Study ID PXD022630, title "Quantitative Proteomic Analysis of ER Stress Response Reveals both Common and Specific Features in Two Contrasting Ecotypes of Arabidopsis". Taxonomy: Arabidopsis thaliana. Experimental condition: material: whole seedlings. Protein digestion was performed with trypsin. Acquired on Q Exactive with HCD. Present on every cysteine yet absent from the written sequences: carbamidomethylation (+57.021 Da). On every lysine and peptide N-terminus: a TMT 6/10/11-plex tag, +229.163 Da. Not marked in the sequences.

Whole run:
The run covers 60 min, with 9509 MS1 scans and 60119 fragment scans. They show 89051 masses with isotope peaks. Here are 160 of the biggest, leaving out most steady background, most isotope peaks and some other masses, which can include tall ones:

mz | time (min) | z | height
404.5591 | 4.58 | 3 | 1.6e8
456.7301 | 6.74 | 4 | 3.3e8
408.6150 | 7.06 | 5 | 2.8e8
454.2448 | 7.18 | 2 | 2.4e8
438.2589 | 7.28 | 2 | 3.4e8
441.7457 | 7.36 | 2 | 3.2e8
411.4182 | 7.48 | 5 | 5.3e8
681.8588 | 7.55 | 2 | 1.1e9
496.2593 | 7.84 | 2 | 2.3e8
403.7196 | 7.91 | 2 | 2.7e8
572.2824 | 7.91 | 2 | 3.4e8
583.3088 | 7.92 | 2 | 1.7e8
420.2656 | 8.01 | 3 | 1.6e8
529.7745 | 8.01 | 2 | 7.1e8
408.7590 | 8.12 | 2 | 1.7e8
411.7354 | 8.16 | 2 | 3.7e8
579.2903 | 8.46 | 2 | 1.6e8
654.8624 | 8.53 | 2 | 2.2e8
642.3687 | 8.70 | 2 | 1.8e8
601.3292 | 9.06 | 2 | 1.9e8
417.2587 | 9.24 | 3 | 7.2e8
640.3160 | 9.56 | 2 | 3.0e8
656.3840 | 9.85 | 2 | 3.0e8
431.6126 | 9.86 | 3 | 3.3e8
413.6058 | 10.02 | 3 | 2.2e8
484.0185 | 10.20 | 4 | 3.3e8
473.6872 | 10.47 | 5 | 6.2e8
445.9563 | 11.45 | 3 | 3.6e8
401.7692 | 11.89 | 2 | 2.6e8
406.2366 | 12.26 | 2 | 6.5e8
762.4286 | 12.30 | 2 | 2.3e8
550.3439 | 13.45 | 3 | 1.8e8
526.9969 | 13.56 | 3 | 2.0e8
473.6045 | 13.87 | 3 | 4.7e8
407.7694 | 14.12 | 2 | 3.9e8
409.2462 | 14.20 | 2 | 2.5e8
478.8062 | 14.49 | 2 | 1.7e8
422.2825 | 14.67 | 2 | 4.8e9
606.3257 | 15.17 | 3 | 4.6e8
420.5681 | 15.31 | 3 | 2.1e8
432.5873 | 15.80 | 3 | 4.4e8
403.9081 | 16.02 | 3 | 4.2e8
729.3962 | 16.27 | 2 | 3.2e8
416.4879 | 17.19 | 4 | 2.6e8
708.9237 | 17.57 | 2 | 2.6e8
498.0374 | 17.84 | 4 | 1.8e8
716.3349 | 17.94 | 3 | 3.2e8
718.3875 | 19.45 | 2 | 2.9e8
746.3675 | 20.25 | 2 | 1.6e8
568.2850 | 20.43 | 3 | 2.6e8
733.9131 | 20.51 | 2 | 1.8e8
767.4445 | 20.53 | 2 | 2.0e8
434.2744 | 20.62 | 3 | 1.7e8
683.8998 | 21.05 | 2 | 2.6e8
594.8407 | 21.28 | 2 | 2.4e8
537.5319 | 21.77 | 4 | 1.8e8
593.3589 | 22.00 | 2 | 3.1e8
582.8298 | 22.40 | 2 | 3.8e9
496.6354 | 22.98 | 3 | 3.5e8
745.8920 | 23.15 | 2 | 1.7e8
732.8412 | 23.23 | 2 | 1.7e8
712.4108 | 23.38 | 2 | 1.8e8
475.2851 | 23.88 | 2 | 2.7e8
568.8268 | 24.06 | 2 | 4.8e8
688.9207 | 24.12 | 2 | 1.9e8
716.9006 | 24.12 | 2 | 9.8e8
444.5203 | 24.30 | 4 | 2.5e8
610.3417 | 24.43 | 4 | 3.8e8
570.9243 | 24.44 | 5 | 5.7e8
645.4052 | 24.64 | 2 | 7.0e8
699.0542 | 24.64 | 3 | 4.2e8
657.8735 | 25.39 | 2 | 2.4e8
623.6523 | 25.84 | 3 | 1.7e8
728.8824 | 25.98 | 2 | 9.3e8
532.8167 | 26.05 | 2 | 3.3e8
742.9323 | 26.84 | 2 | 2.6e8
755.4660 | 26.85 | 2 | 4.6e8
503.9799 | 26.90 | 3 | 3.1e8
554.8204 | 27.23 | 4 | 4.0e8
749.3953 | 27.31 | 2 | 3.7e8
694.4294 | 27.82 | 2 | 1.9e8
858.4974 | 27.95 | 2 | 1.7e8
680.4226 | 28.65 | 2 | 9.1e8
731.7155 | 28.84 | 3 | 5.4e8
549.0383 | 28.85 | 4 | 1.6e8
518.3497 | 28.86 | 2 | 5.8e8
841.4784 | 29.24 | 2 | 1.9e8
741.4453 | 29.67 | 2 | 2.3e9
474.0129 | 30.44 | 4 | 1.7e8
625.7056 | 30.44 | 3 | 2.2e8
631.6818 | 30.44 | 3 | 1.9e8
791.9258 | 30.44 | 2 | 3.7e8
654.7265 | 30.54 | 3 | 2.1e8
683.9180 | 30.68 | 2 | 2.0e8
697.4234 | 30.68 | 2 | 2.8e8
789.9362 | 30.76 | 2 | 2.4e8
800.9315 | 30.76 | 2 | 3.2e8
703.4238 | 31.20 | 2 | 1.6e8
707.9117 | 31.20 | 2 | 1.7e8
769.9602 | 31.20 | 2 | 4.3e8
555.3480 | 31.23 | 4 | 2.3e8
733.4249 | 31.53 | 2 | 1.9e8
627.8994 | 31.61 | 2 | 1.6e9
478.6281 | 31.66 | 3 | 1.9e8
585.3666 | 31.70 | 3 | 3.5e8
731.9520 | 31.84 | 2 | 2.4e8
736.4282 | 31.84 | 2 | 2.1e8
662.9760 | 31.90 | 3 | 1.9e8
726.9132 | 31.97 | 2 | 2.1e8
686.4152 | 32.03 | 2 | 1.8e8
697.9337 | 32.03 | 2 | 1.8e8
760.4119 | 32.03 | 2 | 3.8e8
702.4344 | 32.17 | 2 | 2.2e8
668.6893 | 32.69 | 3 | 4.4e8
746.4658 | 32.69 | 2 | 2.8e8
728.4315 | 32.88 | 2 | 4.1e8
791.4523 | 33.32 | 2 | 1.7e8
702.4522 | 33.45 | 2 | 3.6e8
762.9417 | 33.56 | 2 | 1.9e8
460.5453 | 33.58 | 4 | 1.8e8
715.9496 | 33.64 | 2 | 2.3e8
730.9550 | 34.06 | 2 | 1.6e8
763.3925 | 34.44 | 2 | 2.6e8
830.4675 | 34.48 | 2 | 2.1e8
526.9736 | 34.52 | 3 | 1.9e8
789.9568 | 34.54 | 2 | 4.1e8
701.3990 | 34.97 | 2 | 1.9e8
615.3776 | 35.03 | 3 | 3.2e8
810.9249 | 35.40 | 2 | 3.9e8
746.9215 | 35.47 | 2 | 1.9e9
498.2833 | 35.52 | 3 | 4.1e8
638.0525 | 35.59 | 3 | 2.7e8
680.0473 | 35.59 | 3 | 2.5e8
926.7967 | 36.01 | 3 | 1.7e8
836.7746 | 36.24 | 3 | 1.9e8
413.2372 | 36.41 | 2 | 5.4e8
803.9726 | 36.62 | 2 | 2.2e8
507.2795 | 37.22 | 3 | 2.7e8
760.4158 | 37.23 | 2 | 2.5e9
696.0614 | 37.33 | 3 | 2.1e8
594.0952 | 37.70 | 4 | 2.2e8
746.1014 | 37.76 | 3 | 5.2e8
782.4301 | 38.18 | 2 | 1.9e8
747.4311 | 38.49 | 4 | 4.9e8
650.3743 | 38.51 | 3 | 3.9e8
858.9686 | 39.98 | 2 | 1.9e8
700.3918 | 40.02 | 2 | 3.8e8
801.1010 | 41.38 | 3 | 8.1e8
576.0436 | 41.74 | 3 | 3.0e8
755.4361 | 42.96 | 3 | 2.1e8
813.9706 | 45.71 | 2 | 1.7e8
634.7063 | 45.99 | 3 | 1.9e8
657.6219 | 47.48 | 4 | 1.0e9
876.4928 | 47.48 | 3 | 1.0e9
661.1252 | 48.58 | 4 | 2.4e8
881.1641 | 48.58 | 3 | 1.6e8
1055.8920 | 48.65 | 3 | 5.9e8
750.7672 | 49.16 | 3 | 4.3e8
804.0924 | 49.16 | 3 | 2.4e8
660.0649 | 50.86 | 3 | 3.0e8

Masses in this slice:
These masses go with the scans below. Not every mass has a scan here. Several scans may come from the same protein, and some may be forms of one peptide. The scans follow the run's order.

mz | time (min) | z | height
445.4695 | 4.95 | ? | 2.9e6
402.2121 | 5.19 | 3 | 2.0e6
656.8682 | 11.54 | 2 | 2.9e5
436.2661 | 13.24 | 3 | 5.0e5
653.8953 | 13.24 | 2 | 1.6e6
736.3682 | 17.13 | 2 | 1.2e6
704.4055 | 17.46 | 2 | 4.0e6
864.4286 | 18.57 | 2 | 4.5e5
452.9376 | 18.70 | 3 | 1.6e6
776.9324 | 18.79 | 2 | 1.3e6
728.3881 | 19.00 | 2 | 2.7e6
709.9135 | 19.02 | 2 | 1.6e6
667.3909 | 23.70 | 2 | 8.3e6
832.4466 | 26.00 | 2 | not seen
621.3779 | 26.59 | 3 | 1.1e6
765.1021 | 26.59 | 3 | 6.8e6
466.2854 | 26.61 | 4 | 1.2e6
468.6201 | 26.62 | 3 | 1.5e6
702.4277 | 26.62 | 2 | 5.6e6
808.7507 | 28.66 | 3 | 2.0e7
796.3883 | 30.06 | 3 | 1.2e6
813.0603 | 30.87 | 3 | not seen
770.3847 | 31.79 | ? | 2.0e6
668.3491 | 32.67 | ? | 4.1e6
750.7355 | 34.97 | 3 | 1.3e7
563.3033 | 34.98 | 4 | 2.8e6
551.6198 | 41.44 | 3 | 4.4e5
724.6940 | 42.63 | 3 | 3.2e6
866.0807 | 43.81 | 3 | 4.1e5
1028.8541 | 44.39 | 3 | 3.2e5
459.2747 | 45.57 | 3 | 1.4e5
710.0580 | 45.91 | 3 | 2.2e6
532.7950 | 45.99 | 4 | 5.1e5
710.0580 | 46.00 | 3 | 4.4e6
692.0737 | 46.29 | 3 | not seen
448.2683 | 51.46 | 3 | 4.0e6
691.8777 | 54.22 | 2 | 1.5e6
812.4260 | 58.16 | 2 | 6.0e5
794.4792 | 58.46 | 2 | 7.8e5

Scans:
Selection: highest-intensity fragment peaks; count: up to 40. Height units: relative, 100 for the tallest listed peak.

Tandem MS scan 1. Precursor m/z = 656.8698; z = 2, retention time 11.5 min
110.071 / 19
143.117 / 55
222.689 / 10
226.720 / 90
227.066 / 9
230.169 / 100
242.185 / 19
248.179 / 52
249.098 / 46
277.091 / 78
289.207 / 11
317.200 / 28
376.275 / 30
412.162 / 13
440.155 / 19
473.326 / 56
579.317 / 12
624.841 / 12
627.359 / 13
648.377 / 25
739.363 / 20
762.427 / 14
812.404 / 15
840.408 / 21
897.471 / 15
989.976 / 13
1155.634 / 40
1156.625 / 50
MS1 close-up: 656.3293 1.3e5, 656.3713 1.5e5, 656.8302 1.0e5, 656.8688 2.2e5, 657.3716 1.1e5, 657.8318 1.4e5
Annotation: y1 +K at 376.275; y2 +P at 473.326; y5 +YCT at 897.471; b1 +S at 317.200; b4 +VYC at 739.363; b5 +T at 840.408; a1 at 289.207; a5 at 812.404; tag ion at 230.169
Peptide: SVYCTPK
Est. probability: 0.99
Protein: Cellulose synthase A catalytic subunit 5 [UDP-forming] (CESA5, Q8L778) (or a close relative)

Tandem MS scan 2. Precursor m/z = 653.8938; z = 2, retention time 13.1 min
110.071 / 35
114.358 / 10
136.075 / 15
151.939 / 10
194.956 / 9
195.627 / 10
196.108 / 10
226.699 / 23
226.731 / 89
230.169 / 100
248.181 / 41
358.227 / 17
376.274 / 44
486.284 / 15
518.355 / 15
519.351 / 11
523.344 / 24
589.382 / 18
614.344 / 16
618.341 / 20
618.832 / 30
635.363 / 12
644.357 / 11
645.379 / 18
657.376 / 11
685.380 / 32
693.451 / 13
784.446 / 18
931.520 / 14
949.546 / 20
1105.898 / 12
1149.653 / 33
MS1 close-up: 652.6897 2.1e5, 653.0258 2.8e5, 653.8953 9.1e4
Annotation: y1 +K at 376.274; y2 +F at 523.344; y4 +AV at 693.451; b1 +Q at 358.227; b2 +Q at 486.284; b3 +Q at 614.344; b4 +A at 685.380; b5 +V at 784.446; b6 +F at 931.520; a4 at 657.376; prec-NH3^2 at 645.379; tag ion at 230.169
Peptide: QQQAVFK
Est. probability: 0.99
Protein: SH3 domain-containing protein 2 (SH3P2, Q8VWF1)

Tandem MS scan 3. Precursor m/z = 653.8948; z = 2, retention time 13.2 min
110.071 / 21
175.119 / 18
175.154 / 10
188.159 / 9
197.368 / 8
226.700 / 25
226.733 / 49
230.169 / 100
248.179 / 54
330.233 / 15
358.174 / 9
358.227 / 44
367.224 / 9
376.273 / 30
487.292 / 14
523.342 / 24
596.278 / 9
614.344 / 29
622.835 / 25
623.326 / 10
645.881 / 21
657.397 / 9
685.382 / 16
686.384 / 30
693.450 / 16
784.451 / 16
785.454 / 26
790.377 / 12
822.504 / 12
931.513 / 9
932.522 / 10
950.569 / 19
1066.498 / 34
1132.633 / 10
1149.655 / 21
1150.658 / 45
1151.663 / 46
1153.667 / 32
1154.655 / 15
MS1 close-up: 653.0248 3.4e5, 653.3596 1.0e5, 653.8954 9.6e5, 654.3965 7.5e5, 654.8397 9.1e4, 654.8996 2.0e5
The same precursor as scan 2 and at about the same time. Recurring here: scan 2's b1, b3, b4, b5, b6, y1, y2 and y4.
Annotation: y1 +K at 376.273; y2 +F at 523.342; y4 +AV at 693.450; b1 +Q at 358.227; b3 +QQ at 614.344; b4 +A at 685.382; b5 +V at 784.451; b6 +F at 931.513; y6-NH3 at 932.522; a1 at 330.233; tag ion at 230.169
Peptide: QQQAVFK
Est. probability: 0.99
Protein: SH3 domain-containing protein 2 (SH3P2, Q8VWF1)

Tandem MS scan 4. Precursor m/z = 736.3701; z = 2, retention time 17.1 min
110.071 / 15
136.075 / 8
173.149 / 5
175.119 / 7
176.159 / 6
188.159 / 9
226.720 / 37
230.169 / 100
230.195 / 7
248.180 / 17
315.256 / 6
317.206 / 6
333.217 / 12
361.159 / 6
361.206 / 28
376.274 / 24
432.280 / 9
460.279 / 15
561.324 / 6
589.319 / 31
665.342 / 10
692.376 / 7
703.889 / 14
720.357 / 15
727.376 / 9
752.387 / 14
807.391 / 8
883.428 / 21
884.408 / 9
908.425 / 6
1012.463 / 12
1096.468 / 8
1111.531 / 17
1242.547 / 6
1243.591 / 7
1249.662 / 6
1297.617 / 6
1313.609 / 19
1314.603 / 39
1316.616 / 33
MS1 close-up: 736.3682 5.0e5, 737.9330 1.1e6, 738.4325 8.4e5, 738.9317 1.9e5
Annotation: y1 +K at 376.274; y3 +CE at 665.342; y4 +S at 752.387; y5 +M at 883.428; y6 +E at 1012.463; y7 +V at 1111.531; b1 +M at 361.206; b2 +V at 460.279; b3 +E at 589.319; b4 +M at 720.357; b5 +S at 807.391; b7 +CE at 1096.468; a1 at 333.217; a2 at 432.280; a3 at 561.324; a4 at 692.376; tag ion at 230.169
Peptide: MVEMSCEK
Est. probability: 0.99
Protein: Arogenate dehydrogenase 2, chloroplastic (TYRAAT2, Q9LMR3)

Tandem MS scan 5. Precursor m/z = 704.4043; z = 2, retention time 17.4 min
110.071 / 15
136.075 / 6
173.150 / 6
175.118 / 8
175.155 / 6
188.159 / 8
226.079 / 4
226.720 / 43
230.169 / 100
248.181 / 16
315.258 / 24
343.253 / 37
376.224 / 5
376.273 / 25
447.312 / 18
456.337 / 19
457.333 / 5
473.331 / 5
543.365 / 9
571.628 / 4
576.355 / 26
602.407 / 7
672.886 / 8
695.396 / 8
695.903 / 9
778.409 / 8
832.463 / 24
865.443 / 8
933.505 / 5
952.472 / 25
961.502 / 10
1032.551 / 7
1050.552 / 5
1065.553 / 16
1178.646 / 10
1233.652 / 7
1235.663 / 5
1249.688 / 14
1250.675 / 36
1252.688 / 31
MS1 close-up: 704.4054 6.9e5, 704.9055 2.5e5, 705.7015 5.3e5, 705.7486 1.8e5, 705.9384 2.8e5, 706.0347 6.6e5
Annotation: y1 +K at 376.273; y2 +A at 447.312; y3 +E at 576.355; y5 +SD at 778.409; y6 +S at 865.443; y7 +S at 952.472; y8 +L at 1065.553; b1 +L at 343.253; b2 +L at 456.337; b3 +S at 543.365; b6 +SSD at 832.463; b7 +E at 961.502; b8 +A at 1032.551; a1 at 315.258; a7 at 933.505; prec-H2O^2 at 695.396; prec-NH3^2 at 695.903; tag ion at 230.169; b2+i at 457.333
Peptide: LLSSSDEAK
Est. probability: 0.99
Protein: Putative ankyrin (At2g03430, Q9ZQ79)

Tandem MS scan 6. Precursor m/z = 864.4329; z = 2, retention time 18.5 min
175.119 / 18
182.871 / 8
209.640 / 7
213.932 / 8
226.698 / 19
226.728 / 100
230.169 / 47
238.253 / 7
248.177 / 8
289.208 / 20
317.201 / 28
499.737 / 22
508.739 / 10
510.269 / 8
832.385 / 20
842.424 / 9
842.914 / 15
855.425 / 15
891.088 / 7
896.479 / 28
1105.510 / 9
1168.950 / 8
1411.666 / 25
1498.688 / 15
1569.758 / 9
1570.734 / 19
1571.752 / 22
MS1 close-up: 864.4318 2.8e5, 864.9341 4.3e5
Annotation: y1 +R at 175.119; y4 +STF at 510.269; y8 at 896.479; y13 at 1411.666; b1 +S at 317.201; b6 at 832.385; b9 +TTA at 1105.510; a1 at 289.208; prec-H2O^2 at 855.425; tag ion at 230.169
Peptide: SPSSEDTTALSTFR
Est. probability: 0.90
Protein: Fatty-acid-binding protein 3, chloroplastic (FAP3, Q9C8L2)

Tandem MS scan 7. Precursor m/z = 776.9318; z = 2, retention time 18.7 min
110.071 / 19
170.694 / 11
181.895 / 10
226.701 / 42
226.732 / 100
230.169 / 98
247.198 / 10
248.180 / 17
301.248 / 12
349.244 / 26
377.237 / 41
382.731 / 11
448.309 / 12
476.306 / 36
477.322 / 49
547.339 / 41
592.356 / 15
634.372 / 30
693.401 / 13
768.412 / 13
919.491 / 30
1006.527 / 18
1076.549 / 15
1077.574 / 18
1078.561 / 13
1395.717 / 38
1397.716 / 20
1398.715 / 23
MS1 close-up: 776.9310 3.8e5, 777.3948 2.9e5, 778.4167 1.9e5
Annotation: y2 +TK at 477.322; y3 +D at 592.356; y4 +T at 693.401; y6 +PE at 919.491; y7 +S at 1006.527; y8 +A at 1077.574; b1 +F at 377.237; b2 +V at 476.306; b3 +A at 547.339; b4 +S at 634.372; b8 at 1076.549; a1 at 349.244; a2 at 448.309; prec-NH3^2 at 768.412; tag ion at 230.169; y8+i at 1078.561
Peptide: FVASPETDTK
Est. probability: 0.99
Protein: Serine/threonine protein phosphatase 2A 59 kDa regulatory subunit B' eta isoform (B'ETA, Q9LU89)

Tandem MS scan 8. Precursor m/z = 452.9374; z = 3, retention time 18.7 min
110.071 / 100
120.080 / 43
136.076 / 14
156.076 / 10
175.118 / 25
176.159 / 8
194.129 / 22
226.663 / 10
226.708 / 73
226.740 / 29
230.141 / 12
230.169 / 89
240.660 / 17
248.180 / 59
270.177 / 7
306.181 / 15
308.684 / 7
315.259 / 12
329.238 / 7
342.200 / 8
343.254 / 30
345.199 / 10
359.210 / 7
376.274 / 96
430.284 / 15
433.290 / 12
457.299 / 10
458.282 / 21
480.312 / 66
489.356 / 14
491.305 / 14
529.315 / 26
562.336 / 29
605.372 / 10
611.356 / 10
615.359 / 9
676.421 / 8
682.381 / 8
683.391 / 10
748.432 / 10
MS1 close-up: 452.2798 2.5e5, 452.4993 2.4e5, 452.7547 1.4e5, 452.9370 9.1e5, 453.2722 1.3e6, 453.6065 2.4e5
Annotation: y1 +K at 376.274; y2 +D at 491.305; y3 +A at 562.336; b1 +L at 343.254; b2 +H at 480.312; b2^2 at 240.660; b3 +M at 611.356; b3^2 at 306.181; b4 +A at 682.381; a1 at 315.259; Imm-H at 110.071; tag ion at 230.169
Peptide: LHMAIADK
Est. probability: 0.99
Protein: 1,4-alpha-glucan-branching enzyme 2-2, chloroplastic/amyloplastic (SBE2.2, Q9LZS3)

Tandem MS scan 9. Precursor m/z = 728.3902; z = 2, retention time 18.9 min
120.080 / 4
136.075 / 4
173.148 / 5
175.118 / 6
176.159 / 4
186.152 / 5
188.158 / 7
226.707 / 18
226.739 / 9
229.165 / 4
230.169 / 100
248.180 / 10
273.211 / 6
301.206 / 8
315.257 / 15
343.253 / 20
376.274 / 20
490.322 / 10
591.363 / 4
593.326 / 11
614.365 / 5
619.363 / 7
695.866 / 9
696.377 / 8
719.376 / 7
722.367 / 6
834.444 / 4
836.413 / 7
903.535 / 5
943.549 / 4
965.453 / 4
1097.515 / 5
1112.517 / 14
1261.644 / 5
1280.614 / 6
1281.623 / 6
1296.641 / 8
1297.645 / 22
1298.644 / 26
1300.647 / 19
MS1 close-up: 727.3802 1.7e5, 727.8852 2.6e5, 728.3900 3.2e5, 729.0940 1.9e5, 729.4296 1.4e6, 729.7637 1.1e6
Annotation: y1 +K at 376.274; y3 +GC at 593.326; y4 +E at 722.367; y5 +N at 836.413; y6 +E at 965.453; y7 +F at 1112.517; b1 +I at 343.253; b2 +F at 490.322; b3 +E at 619.363; a1 at 315.257; a3 at 591.363; prec-NH3^2 at 719.376; Imm-F at 120.080; tag ion at 230.169
Peptide: IFENEGCK via the M+1 peak
Est. probability: 0.99
Protein: Arogenate dehydrogenase 2, chloroplastic (TYRAAT2, Q9LMR3)

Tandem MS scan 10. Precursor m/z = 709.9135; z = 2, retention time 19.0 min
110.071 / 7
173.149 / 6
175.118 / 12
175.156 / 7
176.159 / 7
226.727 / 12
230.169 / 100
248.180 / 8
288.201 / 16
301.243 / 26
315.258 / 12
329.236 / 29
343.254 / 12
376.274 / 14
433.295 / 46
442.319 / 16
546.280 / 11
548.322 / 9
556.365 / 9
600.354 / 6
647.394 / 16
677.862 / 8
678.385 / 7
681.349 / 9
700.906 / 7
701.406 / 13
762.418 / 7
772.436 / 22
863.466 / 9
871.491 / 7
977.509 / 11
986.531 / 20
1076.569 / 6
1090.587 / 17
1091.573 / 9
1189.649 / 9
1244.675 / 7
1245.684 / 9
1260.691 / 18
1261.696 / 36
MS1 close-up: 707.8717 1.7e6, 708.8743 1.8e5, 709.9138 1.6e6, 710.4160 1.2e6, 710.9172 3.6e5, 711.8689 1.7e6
Annotation: y1 +K at 376.274; y7 at 1076.569; b1 +I at 343.254; b3 +QE at 600.354; a1 at 315.258; prec-H2O^2 at 700.906; prec-NH3^2 at 701.406; tag ion at 230.169
Peptide: IQELENSK
Est. probability: 0.75
Other contenders: IQSLADEGK, 0.15
More than one peptide fits the precursor and some of the fragments.
Protein: WPP domain-interacting protein 3 (WIP3, Q94AV5), if the peptide is right

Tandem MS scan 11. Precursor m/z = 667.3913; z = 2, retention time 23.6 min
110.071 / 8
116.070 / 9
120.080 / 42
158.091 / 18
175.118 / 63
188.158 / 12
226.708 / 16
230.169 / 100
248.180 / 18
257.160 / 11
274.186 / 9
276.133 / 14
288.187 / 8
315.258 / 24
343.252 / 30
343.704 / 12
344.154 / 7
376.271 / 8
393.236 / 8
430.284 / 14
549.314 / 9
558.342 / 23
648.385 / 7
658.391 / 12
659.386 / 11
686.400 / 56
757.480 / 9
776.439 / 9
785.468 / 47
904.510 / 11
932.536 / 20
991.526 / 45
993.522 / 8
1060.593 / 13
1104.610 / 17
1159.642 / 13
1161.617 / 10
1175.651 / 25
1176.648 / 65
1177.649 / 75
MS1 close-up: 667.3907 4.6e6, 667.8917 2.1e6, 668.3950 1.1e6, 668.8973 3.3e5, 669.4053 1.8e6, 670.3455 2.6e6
Annotation: y1 +R at 175.118; y2 +V at 274.186; y4 +FQ at 549.314; y5 +V at 648.385; y6 +Q at 776.439; y8 +SQ at 991.526; b1 +L at 343.252; b2 +S at 430.284; b3 +Q at 558.342; b4 +Q at 686.400; b5 +V at 785.468; b6 +F at 932.536; b7 +Q at 1060.593; y1-NH3 at 158.091; y2-NH3 at 257.160; a1 at 315.258; a5 at 757.480; prec-H2O^2 at 658.391; internal FQ at 276.133; internal SQQ at 344.154; Imm-F at 120.080; tag ion at 230.169
Peptide: LSQQVFQVR
Est. probability: 0.99
Protein: COP9 signalosome complex subunit 3 (AT9943_LOCUS19111, A0A7G2FEI6)

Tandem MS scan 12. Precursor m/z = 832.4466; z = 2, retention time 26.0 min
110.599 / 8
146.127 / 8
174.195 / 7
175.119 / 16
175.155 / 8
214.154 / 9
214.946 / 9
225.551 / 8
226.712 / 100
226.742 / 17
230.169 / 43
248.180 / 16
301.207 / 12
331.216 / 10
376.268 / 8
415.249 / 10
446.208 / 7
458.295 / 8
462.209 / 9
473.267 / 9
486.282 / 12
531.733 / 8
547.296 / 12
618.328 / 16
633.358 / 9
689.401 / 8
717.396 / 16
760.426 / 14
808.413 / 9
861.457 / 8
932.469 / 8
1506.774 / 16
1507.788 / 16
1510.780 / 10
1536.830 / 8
Annotation: y1 +R at 175.119; y9 at 932.469; b1 +A at 301.207; b2 +N at 415.249; b3 +A at 486.282; b4 +F at 633.358; b6 +VE at 861.457; a3 at 458.295; tag ion at 230.169
Peptide: ANAFVETAAGSLQR
Est. probability: 0.95
Protein: Nuclear pore complex protein NUP214 (AN1_LOCUS4682, A0A654EIR1)

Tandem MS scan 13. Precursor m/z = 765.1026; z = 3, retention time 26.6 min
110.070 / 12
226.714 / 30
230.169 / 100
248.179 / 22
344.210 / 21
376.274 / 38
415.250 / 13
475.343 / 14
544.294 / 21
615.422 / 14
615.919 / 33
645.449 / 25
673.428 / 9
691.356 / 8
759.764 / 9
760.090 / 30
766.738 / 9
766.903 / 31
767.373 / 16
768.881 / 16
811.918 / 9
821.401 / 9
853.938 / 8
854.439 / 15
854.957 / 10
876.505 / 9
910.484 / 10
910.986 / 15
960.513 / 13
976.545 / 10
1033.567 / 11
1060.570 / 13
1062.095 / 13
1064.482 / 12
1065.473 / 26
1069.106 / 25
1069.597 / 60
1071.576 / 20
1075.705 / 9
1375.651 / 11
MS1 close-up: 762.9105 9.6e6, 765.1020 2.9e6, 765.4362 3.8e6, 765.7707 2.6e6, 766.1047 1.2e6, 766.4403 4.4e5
Annotation: y1 +K at 376.274; y2 +V at 475.343; y4 +GL at 645.449; y7^2 +KNL at 615.422; b1 +N at 344.210; b2 +A at 415.250; b3 +E at 544.294; b4 +F at 691.356; b7 +EED at 1064.482; tag ion at 230.169
Peptide: NAEFEEDKNLGLVK
Est. probability: 0.99
Protein: COP9 signalosome complex subunit 3 (AT9943_LOCUS19111, A0A7G2FEI6)

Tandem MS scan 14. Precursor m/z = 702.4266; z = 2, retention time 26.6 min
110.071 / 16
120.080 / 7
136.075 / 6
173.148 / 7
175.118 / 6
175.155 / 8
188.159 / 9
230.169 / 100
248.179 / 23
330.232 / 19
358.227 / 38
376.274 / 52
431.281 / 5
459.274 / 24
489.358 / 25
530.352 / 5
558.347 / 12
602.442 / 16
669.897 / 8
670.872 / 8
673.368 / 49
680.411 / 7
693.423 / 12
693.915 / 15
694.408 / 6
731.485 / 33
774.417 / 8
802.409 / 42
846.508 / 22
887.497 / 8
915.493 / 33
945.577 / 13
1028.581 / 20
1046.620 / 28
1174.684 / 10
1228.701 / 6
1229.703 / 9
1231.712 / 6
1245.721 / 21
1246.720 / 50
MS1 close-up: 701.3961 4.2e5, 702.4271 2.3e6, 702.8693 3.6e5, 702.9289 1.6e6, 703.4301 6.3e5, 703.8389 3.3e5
Annotation: y1 +K at 376.274; y2 +L at 489.358; y3 +L at 602.442; y4 +E at 731.485; y5 +D at 846.508; y6 +V at 945.577; y7 +T at 1046.620; b1 +Q at 358.227; b2 +T at 459.274; b3 +V at 558.347; b4 +D at 673.368; b5 +E at 802.409; b6 +L at 915.493; b7 +L at 1028.581; a1 at 330.232; a2 at 431.281; a3 at 530.352; a5 at 774.417; a6 at 887.497; prec-H2O^2 at 693.423; prec-NH3^2 at 693.915; tag ion at 230.169; prec-NH3^2+i at 694.408
Peptide: QTVDELLK
Est. probability: 0.99
Protein: Chaperone protein dnaJ 15 (ATJ15, Q9ZSY2)

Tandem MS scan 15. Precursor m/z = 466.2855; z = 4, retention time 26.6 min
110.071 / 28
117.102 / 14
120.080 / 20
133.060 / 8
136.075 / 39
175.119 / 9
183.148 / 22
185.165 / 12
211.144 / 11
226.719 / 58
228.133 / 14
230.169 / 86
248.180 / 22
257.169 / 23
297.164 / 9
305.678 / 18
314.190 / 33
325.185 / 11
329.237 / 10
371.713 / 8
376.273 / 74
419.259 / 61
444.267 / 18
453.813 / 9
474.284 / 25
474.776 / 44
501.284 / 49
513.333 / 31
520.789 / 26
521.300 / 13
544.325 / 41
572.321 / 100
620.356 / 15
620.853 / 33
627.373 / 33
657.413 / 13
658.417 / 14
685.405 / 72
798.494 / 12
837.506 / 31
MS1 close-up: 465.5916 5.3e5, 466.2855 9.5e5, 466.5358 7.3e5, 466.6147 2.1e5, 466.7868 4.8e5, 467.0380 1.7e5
Annotation: y1 +K at 376.273; y2 +H at 513.333; y2^2 at 257.169; y3 +N at 627.373; y3^2 at 314.190; y5 +PI at 837.506; y5^2 at 419.259; b1 +V at 329.237; b2 +D at 444.267; b3 +G at 501.284; b4 +A at 572.321; b5 +L at 685.405; b6 +I at 798.494; y3-NH3^2 at 305.678; y6-NH3^2 at 474.776; a4 at 544.325; a5 at 657.413; internal PI-CO at 183.148; internal PI at 211.144; internal VQ at 228.133; internal VQP at 325.185; Imm-H at 110.071; tag ion at 230.169
Peptide: VDGALIVQPINHK
Est. probability: 0.99
Protein: Catalytic/ hydrolase (At2g35440, Q682E0)

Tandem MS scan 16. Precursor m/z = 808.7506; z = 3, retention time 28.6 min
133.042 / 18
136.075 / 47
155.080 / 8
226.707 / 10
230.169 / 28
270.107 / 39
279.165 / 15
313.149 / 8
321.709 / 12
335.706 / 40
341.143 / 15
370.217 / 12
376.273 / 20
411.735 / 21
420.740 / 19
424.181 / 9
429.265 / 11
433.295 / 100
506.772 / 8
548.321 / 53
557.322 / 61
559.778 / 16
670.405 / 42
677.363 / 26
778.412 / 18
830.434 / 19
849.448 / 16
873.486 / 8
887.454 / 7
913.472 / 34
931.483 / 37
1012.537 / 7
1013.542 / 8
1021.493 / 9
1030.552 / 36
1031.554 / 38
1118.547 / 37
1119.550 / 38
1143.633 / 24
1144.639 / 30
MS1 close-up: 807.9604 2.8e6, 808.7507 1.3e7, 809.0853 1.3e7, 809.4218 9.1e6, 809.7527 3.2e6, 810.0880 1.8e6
Annotation: nothing assigned
Peptide: unidentified

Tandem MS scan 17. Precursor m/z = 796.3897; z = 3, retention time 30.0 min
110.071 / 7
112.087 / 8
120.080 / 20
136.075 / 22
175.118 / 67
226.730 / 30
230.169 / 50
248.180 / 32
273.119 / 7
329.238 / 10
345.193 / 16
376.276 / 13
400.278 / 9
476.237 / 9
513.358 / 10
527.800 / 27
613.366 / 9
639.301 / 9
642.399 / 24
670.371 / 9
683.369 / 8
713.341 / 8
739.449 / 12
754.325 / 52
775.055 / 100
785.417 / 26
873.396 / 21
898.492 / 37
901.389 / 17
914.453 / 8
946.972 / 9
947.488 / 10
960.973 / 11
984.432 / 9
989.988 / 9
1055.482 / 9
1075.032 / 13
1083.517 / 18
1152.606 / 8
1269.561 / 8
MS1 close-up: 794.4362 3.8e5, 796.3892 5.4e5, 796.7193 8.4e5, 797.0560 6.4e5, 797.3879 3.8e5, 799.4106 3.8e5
Annotation: y1 +R at 175.118; y5 at 613.366; y8 +PST at 898.492; y9^2 +R at 527.800; y12^2 +AVD at 670.371; b1 +D at 345.193; b2 +M at 476.237; b3 +Y at 639.301; b4 +D at 754.325; b5 +F at 901.389; y2-NH3 at 273.119; y10-NH3 at 1152.606; b9-CH4SO at 1269.561; b15-NH3^2 at 984.432; a5 at 873.396; prec-CH4SO^3 at 775.055; Imm-R-NH3 at 112.087; Imm-F at 120.080; Imm-Y at 136.075; tag ion at 230.169
Peptide: DMYDFM(ox)AVDRPSTPLIDR
Est. probability: 0.99
Protein: 1,4-alpha-glucan-branching enzyme 2-2, chloroplastic/amyloplastic (SBE2.2, Q9LZS3)

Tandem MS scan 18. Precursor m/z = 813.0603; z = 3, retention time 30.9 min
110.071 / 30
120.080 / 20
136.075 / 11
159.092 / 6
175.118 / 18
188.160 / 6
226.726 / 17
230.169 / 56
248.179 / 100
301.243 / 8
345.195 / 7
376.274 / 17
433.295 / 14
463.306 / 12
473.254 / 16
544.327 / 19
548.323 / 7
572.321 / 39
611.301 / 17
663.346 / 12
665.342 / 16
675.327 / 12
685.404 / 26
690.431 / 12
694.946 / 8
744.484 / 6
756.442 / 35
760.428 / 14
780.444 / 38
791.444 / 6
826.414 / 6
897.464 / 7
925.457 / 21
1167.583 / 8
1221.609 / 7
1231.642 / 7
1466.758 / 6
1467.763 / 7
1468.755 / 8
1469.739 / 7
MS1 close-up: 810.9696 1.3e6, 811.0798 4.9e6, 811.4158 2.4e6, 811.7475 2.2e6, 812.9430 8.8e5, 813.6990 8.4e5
Annotation: y1 +K at 376.274; y2 +G at 433.295; y3 +D at 548.323; y4 +N(deam) at 663.346; y5 +Y at 826.414; b4 at 665.342; b6 +PY at 925.457; b8 +IE at 1167.583; a6 at 897.464; Imm-Y at 136.075; tag ion at 230.169
Peptide: NYTGPYIELGNCYN(deam)DGK
Est. probability: 0.98
Protein: COP9 signalosome complex subunit 3 (AT9943_LOCUS19111, A0A7G2FEI6)

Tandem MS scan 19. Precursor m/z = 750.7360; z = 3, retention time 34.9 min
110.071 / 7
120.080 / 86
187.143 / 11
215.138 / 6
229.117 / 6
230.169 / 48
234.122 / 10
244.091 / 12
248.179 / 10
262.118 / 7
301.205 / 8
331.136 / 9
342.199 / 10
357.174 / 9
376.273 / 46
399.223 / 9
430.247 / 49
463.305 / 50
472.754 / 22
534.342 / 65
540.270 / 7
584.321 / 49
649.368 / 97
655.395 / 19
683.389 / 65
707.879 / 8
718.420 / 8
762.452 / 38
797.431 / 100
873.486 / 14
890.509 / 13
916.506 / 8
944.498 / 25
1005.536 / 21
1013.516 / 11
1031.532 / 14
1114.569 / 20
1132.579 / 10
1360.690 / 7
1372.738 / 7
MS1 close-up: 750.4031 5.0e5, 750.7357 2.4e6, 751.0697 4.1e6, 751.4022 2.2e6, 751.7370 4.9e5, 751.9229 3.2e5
Annotation: y1 +K at 376.273; y2 +S at 463.305; y3 +A at 534.342; y4 +D at 649.368; y5 +L at 762.452; y6 +Q at 890.509; y7 +D at 1005.536; b1 +A at 301.205; b2 +E at 430.247; b4 +PG at 584.321; b5 +V at 683.389; b6 +N at 797.431; b7 +F at 944.498; b8 +S at 1031.532; b9 +T at 1132.579; b11 +LD at 1360.690; y6-NH3 at 873.486; b8-H2O at 1013.516; b9-H2O at 1114.569; a5 at 655.395; a7 at 916.506; internal TL-CO at 187.143; internal TL at 215.138; internal LD at 229.117; internal NF-CO at 234.122; internal DQ at 244.091; internal NF at 262.118; internal LDQ at 357.174; Imm-F at 120.080; tag ion at 230.169
Peptide: AEPGVNFSTLDQLDASK
Est. probability: 0.99
Protein: COP9 signalosome complex subunit 3 (AT9943_LOCUS19111, A0A7G2FEI6)

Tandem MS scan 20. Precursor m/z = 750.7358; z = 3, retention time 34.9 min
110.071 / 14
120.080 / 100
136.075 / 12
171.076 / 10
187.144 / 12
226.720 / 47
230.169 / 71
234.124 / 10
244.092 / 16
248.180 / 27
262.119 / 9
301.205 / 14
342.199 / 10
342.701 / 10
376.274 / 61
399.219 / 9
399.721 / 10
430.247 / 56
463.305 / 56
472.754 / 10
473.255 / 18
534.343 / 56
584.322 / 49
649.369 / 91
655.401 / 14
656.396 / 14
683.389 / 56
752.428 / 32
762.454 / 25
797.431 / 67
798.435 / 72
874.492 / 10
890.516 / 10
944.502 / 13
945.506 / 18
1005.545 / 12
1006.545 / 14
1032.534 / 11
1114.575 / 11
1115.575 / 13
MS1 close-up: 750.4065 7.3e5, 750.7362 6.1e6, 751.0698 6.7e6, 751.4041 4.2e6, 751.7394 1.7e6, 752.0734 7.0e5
Same precursor as scan 19 and at about the same time. Shared peaks include scan 19's b7, y1, y2, y3, y4, y5, y6 and y7.
Annotation: y1 +K at 376.274; y2 +S at 463.305; y3 +A at 534.343; y4 +D at 649.369; y5 +L at 762.454; y6 +Q at 890.516; y7 +D at 1005.545; b1 +A at 301.205; b2 +E at 430.247; b4 +PG at 584.322; b5 +V at 683.389; b6 +N at 797.431; b7 +F at 944.502; b9-H2O at 1114.575; a5 at 655.401; internal NF-CO at 234.124; internal DQ at 244.092; internal NF at 262.119; Imm-F at 120.080; tag ion at 230.169; y7+i at 1006.545; b9-H2O+i at 1115.575
Peptide: AEPGVNFSTLDQLDASK
Est. probability: 0.99
Protein: COP9 signalosome complex subunit 3 (AT9943_LOCUS19111, A0A7G2FEI6)

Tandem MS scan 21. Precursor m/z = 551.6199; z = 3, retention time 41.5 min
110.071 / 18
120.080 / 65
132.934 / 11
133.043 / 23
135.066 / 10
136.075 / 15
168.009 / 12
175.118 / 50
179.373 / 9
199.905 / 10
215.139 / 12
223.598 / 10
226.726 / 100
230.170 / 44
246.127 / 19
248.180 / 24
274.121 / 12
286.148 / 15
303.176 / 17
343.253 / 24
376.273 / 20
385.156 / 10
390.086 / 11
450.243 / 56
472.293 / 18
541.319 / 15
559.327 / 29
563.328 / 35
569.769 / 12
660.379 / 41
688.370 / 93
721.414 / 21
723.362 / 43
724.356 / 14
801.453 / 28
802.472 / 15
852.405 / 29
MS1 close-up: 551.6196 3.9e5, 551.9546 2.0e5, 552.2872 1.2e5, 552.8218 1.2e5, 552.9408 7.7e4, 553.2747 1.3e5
Annotation: y1 +R at 175.118; y2 +Q at 303.176; y3 +F at 450.243; y4 +I at 563.328; y5 +C at 723.362; y6 +E at 852.405; b1 +I at 343.253; b2 +E at 472.293; b3 +S at 559.327; b4 +E at 688.370; b5 +L at 801.453; y2-NH3 at 286.148; b3-H2O at 541.319; a4 at 660.379; internal CI-CO at 246.127; internal CI at 274.121; Imm-F at 120.080; Imm-C(cam) at 133.043; tag ion at 230.170; y5+i at 724.356
Peptide: IESELECIFQR
Est. probability: 0.99
Protein: WPP domain-interacting protein 3 (WIP3, Q94AV5)

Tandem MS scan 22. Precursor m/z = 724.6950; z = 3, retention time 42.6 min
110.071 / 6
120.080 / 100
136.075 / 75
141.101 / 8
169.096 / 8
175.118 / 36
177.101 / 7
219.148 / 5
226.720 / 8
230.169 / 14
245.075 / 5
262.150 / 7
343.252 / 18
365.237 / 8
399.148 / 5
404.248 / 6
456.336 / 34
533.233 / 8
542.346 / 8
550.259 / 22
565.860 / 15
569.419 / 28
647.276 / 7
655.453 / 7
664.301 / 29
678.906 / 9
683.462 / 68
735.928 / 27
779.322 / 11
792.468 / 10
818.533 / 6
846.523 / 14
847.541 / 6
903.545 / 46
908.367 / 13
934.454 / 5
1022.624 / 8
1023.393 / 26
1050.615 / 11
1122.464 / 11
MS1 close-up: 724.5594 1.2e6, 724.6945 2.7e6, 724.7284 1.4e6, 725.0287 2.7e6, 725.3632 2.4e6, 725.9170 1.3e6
Annotation: y1 +R at 175.118; y4 +PYD at 550.259; y5 +N at 664.301; y6 +D at 779.322; y7 +E at 908.367; y8 +D at 1023.393; y9 +V at 1122.464; b1 +L at 343.252; b2 +L at 456.336; b3 +L at 569.419; b4 +N at 683.462; b5 +Y at 846.523; b6 +G at 903.545; b7 +F at 1050.615; y4-NH3 at 533.233; y5-NH3 at 647.276; a5 at 818.533; a7 at 1022.624; internal DE at 245.075; Imm-F at 120.080; Imm-Y at 136.075; tag ion at 230.169
Peptide: LLLNYGFVDEDNPYDR
Est. probability: 0.99
Protein: COP9 signalosome complex subunit 3 (AT9943_LOCUS19111, A0A7G2FEI6)

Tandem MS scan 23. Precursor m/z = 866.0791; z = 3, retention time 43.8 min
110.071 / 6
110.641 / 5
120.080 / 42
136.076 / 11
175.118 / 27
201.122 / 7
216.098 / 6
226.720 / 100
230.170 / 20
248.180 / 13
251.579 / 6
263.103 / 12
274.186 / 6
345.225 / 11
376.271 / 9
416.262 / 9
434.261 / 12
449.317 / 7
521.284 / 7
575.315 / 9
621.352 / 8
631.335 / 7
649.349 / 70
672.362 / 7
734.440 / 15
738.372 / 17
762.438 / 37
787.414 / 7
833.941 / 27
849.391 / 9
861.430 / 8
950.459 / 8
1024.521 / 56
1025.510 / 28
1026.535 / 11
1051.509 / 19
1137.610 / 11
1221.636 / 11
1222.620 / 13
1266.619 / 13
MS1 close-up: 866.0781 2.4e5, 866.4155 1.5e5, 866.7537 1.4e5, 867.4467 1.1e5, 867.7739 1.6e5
Annotation: y1 +R at 175.118; y2 +V at 274.186; y3 +A at 345.225; y5 +TE at 575.315; y6 +Y at 738.372; b2 +GF at 434.261; b3 +S at 521.284; b4 +Q at 649.349; b5 +I at 762.438; b7 +FD at 1024.521; b8 +L at 1137.610; b9 +E at 1266.619; y7-H2O at 849.391; y8-CH4SO at 950.459; y9-CH4SO at 1051.509; b4-H2O at 631.335; a4 at 621.352; a5 at 734.440; internal SQ at 216.098; internal FD at 263.103; Imm-F at 120.080; Imm-Y at 136.076; tag ion at 230.170; b7+i at 1025.510
Peptide: GFSQIFDLESQTM(ox)EYTEAVR
Est. probability: 0.99
Protein: 1,4-alpha-glucan-branching enzyme 2-2, chloroplastic/amyloplastic (SBE2.2, Q9LZS3)

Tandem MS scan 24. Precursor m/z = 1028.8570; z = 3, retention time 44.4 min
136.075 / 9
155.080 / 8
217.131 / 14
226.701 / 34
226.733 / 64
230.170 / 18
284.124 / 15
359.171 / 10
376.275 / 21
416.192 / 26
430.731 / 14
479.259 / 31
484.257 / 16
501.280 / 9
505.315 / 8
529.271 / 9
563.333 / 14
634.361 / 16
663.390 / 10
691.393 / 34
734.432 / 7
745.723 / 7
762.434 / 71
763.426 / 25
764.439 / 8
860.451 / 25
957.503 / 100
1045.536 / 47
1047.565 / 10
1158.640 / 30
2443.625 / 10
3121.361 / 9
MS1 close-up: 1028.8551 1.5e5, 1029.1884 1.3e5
Annotation: y1 +K at 376.275; y2 +E at 505.315; y3 +E at 634.361; y5 +PE at 860.451; y5^2 at 430.731; y6 +P at 957.503; y6^2 at 479.259; b3 +FSV at 563.333; b4 +Q at 691.393; b5 +A at 762.434; b8 +PGE at 1045.536; b9 +I at 1158.640; a5 at 734.432; internal PG at 155.080; internal PGE at 284.124; internal PFN at 359.171; internal PFNG at 416.192; internal PFNGI at 529.271; Imm-Y at 136.075; tag ion at 230.170; b5+i at 763.426; b5+2i at 764.439
Peptide: FSVQAPGEIPFNGIYYDPPEEEK
Est. probability: 0.99
Protein: 1,4-alpha-glucan-branching enzyme 2-2, chloroplastic/amyloplastic (SBE2.2, Q9LZS3)

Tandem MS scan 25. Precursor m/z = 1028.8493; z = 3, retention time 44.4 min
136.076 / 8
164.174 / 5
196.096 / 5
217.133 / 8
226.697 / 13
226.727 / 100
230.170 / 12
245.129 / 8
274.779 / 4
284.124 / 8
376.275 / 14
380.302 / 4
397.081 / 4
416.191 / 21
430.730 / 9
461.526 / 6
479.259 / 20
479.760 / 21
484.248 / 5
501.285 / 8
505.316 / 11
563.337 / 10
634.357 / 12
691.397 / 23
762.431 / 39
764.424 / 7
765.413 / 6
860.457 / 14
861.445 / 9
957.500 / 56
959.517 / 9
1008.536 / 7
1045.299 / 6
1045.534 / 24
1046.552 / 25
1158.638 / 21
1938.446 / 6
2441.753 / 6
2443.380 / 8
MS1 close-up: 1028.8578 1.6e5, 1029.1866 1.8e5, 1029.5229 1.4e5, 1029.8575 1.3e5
The same precursor as scan 24 and at about the same time. The peaks in common include that scan's b9, y1, y2, y3, y5, y5^2, y6 and y6^2.
Annotation: y1 +K at 376.275; y2 +E at 505.316; y3 +E at 634.357; y5 +PE at 860.457; y5^2 at 430.730; y6 +P at 957.500; y6^2 at 479.259; b3 +FSV at 563.337; b4 +Q at 691.397; b5 +A at 762.431; b8 +PGE at 1045.534; b9 +I at 1158.638; internal PF-CO at 217.133; internal PF at 245.129; internal PGE at 284.124; internal PFNG at 416.191; Imm-Y at 136.076; tag ion at 230.170; y6^2+i at 479.760; b8+i at 1046.552
Peptide: FSVQAPGEIPFNGIYYDPPEEEK
Est. probability: 0.90
Protein: 1,4-alpha-glucan-branching enzyme 2-2, chloroplastic/amyloplastic (SBE2.2, Q9LZS3)

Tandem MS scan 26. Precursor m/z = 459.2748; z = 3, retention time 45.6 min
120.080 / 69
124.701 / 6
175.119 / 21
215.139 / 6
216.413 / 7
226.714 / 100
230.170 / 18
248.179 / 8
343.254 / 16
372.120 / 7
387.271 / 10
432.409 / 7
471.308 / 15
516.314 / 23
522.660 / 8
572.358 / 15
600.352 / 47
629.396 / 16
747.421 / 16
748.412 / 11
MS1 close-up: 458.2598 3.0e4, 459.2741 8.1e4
Annotation: y1 +R at 175.119; y3 +LV at 387.271; y4 +E at 516.314; y5 +I at 629.396; b1 +L at 343.254; b2 +Q at 471.308; b3 +E at 600.352; b4 +F at 747.421; a3 at 572.358; Imm-F at 120.080; tag ion at 230.170; b4+i at 748.412
Peptide: LQEFIELVR
Est. probability: 0.99
Protein: Protein MAEA homolog (MAEA, Q9M2V9)

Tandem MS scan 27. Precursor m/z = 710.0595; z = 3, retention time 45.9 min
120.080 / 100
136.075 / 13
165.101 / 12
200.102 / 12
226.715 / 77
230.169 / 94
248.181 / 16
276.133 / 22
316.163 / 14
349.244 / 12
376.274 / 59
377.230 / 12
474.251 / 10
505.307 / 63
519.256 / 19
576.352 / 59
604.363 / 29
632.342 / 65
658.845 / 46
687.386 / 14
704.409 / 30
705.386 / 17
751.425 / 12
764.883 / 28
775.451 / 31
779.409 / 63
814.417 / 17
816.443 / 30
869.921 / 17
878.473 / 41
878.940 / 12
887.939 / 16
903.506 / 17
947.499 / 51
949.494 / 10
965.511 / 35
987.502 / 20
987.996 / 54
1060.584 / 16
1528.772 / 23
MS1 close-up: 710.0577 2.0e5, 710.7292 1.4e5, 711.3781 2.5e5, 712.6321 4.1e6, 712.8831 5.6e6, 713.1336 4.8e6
Annotation: y1 +K at 376.274; y3 +AE at 576.352; y4 +Q at 704.409; y5 +A at 775.451; y6 +Q at 903.506; b3 +DSS at 519.256; b4 +L at 632.342; b5 +F at 779.409; b6 +V at 878.473; b7 +S at 965.511; y4-NH3 at 687.386; b7-H2O at 947.499; b8-H2O at 1060.584; a5 at 751.425; internal QA at 200.102; internal FQ at 276.133; Imm-F at 120.080; tag ion at 230.169
Peptide: DSSLFVSIFQAQAEK
Est. probability: 0.99
Protein: Fatty-acid-binding protein 3, chloroplastic (FAP3, Q9C8L2)

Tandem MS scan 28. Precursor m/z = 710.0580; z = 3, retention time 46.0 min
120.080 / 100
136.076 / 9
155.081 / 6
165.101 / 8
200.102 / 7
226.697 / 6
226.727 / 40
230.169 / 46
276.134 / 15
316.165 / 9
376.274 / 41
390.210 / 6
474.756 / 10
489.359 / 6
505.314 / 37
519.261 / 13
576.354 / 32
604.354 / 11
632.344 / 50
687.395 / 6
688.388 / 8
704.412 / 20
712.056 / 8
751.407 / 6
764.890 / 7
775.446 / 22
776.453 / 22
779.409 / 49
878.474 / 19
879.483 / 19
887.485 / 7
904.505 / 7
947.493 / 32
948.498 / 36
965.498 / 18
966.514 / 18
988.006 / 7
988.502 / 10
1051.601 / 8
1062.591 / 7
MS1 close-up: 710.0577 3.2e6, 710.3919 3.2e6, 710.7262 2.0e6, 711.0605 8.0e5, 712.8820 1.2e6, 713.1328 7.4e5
The same precursor as scan 27 and at about the same time. The peaks in common include scan 27's b4, b5, b6, b7, y1, y3, y4 and y5.
Annotation: y1 +K at 376.274; y2 +E at 505.314; y3 +A at 576.354; y4 +Q at 704.412; y5 +A at 775.446; b3 +DSS at 519.261; b4 +L at 632.344; b5 +F at 779.409; b6 +V at 878.474; b7 +S at 965.498; y4-NH3 at 687.395; b7-H2O at 947.493; a4 at 604.354; a5 at 751.407; internal QA at 200.102; internal FQ at 276.134; Imm-F at 120.080; tag ion at 230.169; b6+i at 879.483; b7-H2O+i at 948.498; b7+i at 966.514
Peptide: DSSLFVSIFQAQAEK
Est. probability: 0.99
Protein: Fatty-acid-binding protein 3, chloroplastic (FAP3, Q9C8L2)

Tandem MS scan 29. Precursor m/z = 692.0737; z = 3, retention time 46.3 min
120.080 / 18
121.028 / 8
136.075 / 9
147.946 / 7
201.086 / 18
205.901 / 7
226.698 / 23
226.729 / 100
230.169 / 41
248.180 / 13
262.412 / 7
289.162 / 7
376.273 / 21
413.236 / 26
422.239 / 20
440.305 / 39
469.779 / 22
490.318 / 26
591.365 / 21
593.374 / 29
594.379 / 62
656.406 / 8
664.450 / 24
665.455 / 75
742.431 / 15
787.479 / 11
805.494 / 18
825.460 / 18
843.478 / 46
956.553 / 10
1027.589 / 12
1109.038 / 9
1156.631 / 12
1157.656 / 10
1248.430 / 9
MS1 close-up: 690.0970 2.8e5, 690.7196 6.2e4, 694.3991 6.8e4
Annotation: y1 +K at 376.273; y2 +N at 490.318; y3 +T at 591.365; y5 +LT at 805.494; b5 at 742.431; b6 +T at 843.478; b7 +I at 956.553; b8 +A at 1027.589; b9 +E at 1156.631; y5-H2O at 787.479; b6-H2O at 825.460; tag ion at 230.169
Peptide: VLGNETIAELLTTNK
Est. probability: 0.99
Protein: COP9 signalosome complex subunit 3 (AT9943_LOCUS19111, A0A7G2FEI6)

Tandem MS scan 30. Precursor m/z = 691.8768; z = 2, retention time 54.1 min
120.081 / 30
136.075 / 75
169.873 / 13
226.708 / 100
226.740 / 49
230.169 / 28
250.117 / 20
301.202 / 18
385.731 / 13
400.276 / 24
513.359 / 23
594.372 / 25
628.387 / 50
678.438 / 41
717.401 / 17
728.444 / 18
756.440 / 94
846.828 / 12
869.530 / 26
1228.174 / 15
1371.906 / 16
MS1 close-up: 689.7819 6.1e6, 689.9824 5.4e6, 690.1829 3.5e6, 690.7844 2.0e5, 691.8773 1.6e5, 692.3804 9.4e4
Annotation: b2 +AV at 400.276; b3 +L at 513.359; b4 +D at 628.387; b5 +Q at 756.440; b6 +L at 869.530; a5 at 728.444; Imm-F at 120.081; Imm-Y at 136.075; tag ion at 230.169
Peptide: AVLDQLANYF
Est. probability: 0.99
Protein: COP9 signalosome complex subunit 3 (AT9943_LOCUS19111, A0A7G2FEI6)

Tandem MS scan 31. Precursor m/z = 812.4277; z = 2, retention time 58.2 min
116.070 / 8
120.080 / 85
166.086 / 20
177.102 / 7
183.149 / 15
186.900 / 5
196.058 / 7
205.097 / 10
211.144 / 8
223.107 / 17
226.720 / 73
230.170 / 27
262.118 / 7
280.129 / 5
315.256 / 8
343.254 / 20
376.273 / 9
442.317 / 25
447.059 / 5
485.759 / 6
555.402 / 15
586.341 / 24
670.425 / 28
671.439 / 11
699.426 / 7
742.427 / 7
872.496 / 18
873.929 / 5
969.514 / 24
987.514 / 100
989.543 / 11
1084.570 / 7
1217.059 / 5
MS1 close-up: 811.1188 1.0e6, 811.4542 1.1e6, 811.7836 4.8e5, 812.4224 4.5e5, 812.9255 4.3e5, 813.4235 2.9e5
Annotation: y1 +F at 166.086; y2 +G at 223.107; y3 +G at 280.129; b1 +I at 343.254; b2 +V at 442.317; b3 +L at 555.402; b4 +D at 670.425; b6 +SD at 872.496; b7 +D at 987.514; b8 +P at 1084.570; y2-H2O at 205.097; y3-H2O at 262.118; b7-H2O at 969.514; a1 at 315.256; internal PL-CO at 183.149; internal PL at 211.144; Imm-F at 120.080; tag ion at 230.170; b4+i at 671.439
Peptide: IVLDSDDPLFGGF
Est. probability: 0.99
Protein: 1,4-alpha-glucan-branching enzyme 2-2, chloroplastic/amyloplastic (SBE2.2, Q9LZS3)

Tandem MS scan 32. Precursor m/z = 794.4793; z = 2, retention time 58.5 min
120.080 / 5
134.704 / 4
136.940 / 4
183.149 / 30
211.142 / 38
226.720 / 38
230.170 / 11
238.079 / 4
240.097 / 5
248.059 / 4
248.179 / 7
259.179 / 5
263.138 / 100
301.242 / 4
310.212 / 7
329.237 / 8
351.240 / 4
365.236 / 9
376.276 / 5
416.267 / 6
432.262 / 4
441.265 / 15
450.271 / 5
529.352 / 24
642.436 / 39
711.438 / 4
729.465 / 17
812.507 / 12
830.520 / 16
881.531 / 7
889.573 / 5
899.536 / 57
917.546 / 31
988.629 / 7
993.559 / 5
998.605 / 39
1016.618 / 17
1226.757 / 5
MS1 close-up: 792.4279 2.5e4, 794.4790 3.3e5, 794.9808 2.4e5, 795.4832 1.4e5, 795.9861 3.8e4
Annotation: y2 +PF at 263.138; b1 +V at 329.237; b2 +S at 416.267; b3 +L at 529.352; b4 +L at 642.436; b5 +S at 729.465; b6 +T at 830.520; b7 +S at 917.546; b8 +V at 1016.618; b10 +PL at 1226.757; b6-H2O at 812.507; b7-H2O at 899.536; b8-H2O at 998.605; a1 at 301.242; a8 at 988.629; internal PL-CO at 183.149; internal PL at 211.142; internal VPL at 310.212; Imm-F at 120.080; tag ion at 230.170
Peptide: VSLLSTSVPLVPF
Est. probability: 0.99
Protein: AP-5 complex subunit beta-like protein (At3g19870, Q9LT22)

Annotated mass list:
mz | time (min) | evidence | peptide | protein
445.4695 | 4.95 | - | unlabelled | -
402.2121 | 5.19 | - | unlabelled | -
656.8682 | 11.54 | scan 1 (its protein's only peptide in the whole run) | SVYCTPK | CESA5 (or a close relative) (rests on one peptide)
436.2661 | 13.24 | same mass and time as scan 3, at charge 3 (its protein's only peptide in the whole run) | QQQAVFK | SH3P2 (rests on one peptide)
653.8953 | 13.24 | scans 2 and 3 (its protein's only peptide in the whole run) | QQQAVFK | SH3P2 (rests on one peptide)
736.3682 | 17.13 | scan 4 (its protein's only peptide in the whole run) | MVEMSCEK | TYRAAT2 (rests on one peptide)
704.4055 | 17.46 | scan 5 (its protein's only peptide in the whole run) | LLSSSDEAK | Putative ankyrin (Q9ZQ79) (rests on one peptide)
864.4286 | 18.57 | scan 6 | SPSSEDTTALSTFR | FAP3
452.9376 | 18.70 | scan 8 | LHMAIADK | SBE2.2
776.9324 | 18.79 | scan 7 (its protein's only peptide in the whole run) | FVASPETDTK | B'ETA (rests on one peptide)
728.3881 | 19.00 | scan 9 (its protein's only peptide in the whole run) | IFENEGCK via the M+1 peak | TYRAAT2 (rests on one peptide)
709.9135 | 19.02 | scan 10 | IQELENSK (uncertain) | WIP3, if the peptide is right
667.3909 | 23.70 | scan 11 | LSQQVFQVR | COP9 signalosome complex subunit 3 (A0A7G2FEI6)
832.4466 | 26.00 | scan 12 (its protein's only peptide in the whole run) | ANAFVETAAGSLQR | Nuclear pore complex protein NUP214 (A0A654EIR1) (rests on one peptide)
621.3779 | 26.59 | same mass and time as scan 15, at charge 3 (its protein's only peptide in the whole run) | VDGALIVQPINHK | Catalytic/ hydrolase (Q682E0) (rests on one peptide)
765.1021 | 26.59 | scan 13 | NAEFEEDKNLGLVK | COP9 signalosome complex subunit 3 (A0A7G2FEI6)
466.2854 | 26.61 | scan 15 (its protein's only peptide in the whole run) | VDGALIVQPINHK | Catalytic/ hydrolase (Q682E0) (rests on one peptide)
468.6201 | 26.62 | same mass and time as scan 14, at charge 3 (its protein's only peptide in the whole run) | QTVDELLK | ATJ15 (rests on one peptide)
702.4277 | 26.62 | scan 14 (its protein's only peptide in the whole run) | QTVDELLK | ATJ15 (rests on one peptide)
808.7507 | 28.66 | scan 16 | unlabelled | -
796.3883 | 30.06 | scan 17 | DMYDFM(ox)AVDRPSTPLIDR | SBE2.2
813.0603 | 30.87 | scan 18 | NYTGPYIELGNCYN(deam)DGK | COP9 signalosome complex subunit 3 (A0A7G2FEI6)
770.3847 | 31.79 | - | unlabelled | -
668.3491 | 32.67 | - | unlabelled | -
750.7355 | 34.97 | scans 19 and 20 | AEPGVNFSTLDQLDASK | COP9 signalosome complex subunit 3 (A0A7G2FEI6)
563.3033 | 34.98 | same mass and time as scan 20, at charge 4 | AEPGVNFSTLDQLDASK | COP9 signalosome complex subunit 3 (A0A7G2FEI6)
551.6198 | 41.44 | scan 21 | IESELECIFQR | WIP3
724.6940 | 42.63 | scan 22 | LLLNYGFVDEDNPYDR | COP9 signalosome complex subunit 3 (A0A7G2FEI6)
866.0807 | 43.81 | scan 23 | GFSQIFDLESQTM(ox)EYTEAVR | SBE2.2
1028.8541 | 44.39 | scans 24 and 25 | FSVQAPGEIPFNGIYYDPPEEEK | SBE2.2
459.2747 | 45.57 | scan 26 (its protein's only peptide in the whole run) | LQEFIELVR | MAEA (rests on one peptide)
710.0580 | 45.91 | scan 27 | DSSLFVSIFQAQAEK | FAP3
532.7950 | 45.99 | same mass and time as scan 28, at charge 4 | DSSLFVSIFQAQAEK | FAP3
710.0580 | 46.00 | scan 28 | DSSLFVSIFQAQAEK | FAP3
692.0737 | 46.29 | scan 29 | VLGNETIAELLTTNK | COP9 signalosome complex subunit 3 (A0A7G2FEI6)
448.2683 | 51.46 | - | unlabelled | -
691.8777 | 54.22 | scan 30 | AVLDQLANYF | COP9 signalosome complex subunit 3 (A0A7G2FEI6)
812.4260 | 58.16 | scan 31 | IVLDSDDPLFGGF | SBE2.2
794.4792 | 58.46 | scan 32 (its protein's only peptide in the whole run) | VSLLSTSVPLVPF | AP-5 complex subunit beta-like protein (Q9LT22) (rests on one peptide)

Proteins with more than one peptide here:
- Scans 4 and 9: 2 peptides of Arogenate dehydrogenase 2, chloroplastic (TYRAAT2, Q9LMR3). These scans cover residues 213-228 of its 358 residues.
- Scans 6, 27 and 28: 2 peptides of Fatty-acid-binding protein 3, chloroplastic (FAP3, Q9C8L2). These scans cover residues 154-168 and 197-210 of its 287 residues.
- Scans 8, 17, 23, 24, 25 and 31: 5 peptides of 1,4-alpha-glucan-branching enzyme 2-2, chloroplastic/amyloplastic (SBE2.2, Q9LZS3). These scans cover residues 78-97, 255-277, 529-536, 591-608 and 752-764 of its 805 residues.
- Scans 11, 13, 18, 19, 20, 22, 29 and 30: 7 peptides of COP9 signalosome complex subunit 3 (AT9943_LOCUS19111, A0A7G2FEI6). These scans cover residues 41-57, 255-271, 283-296, 548-562, 744-759, 786-794 and 840-849 of its 921 residues.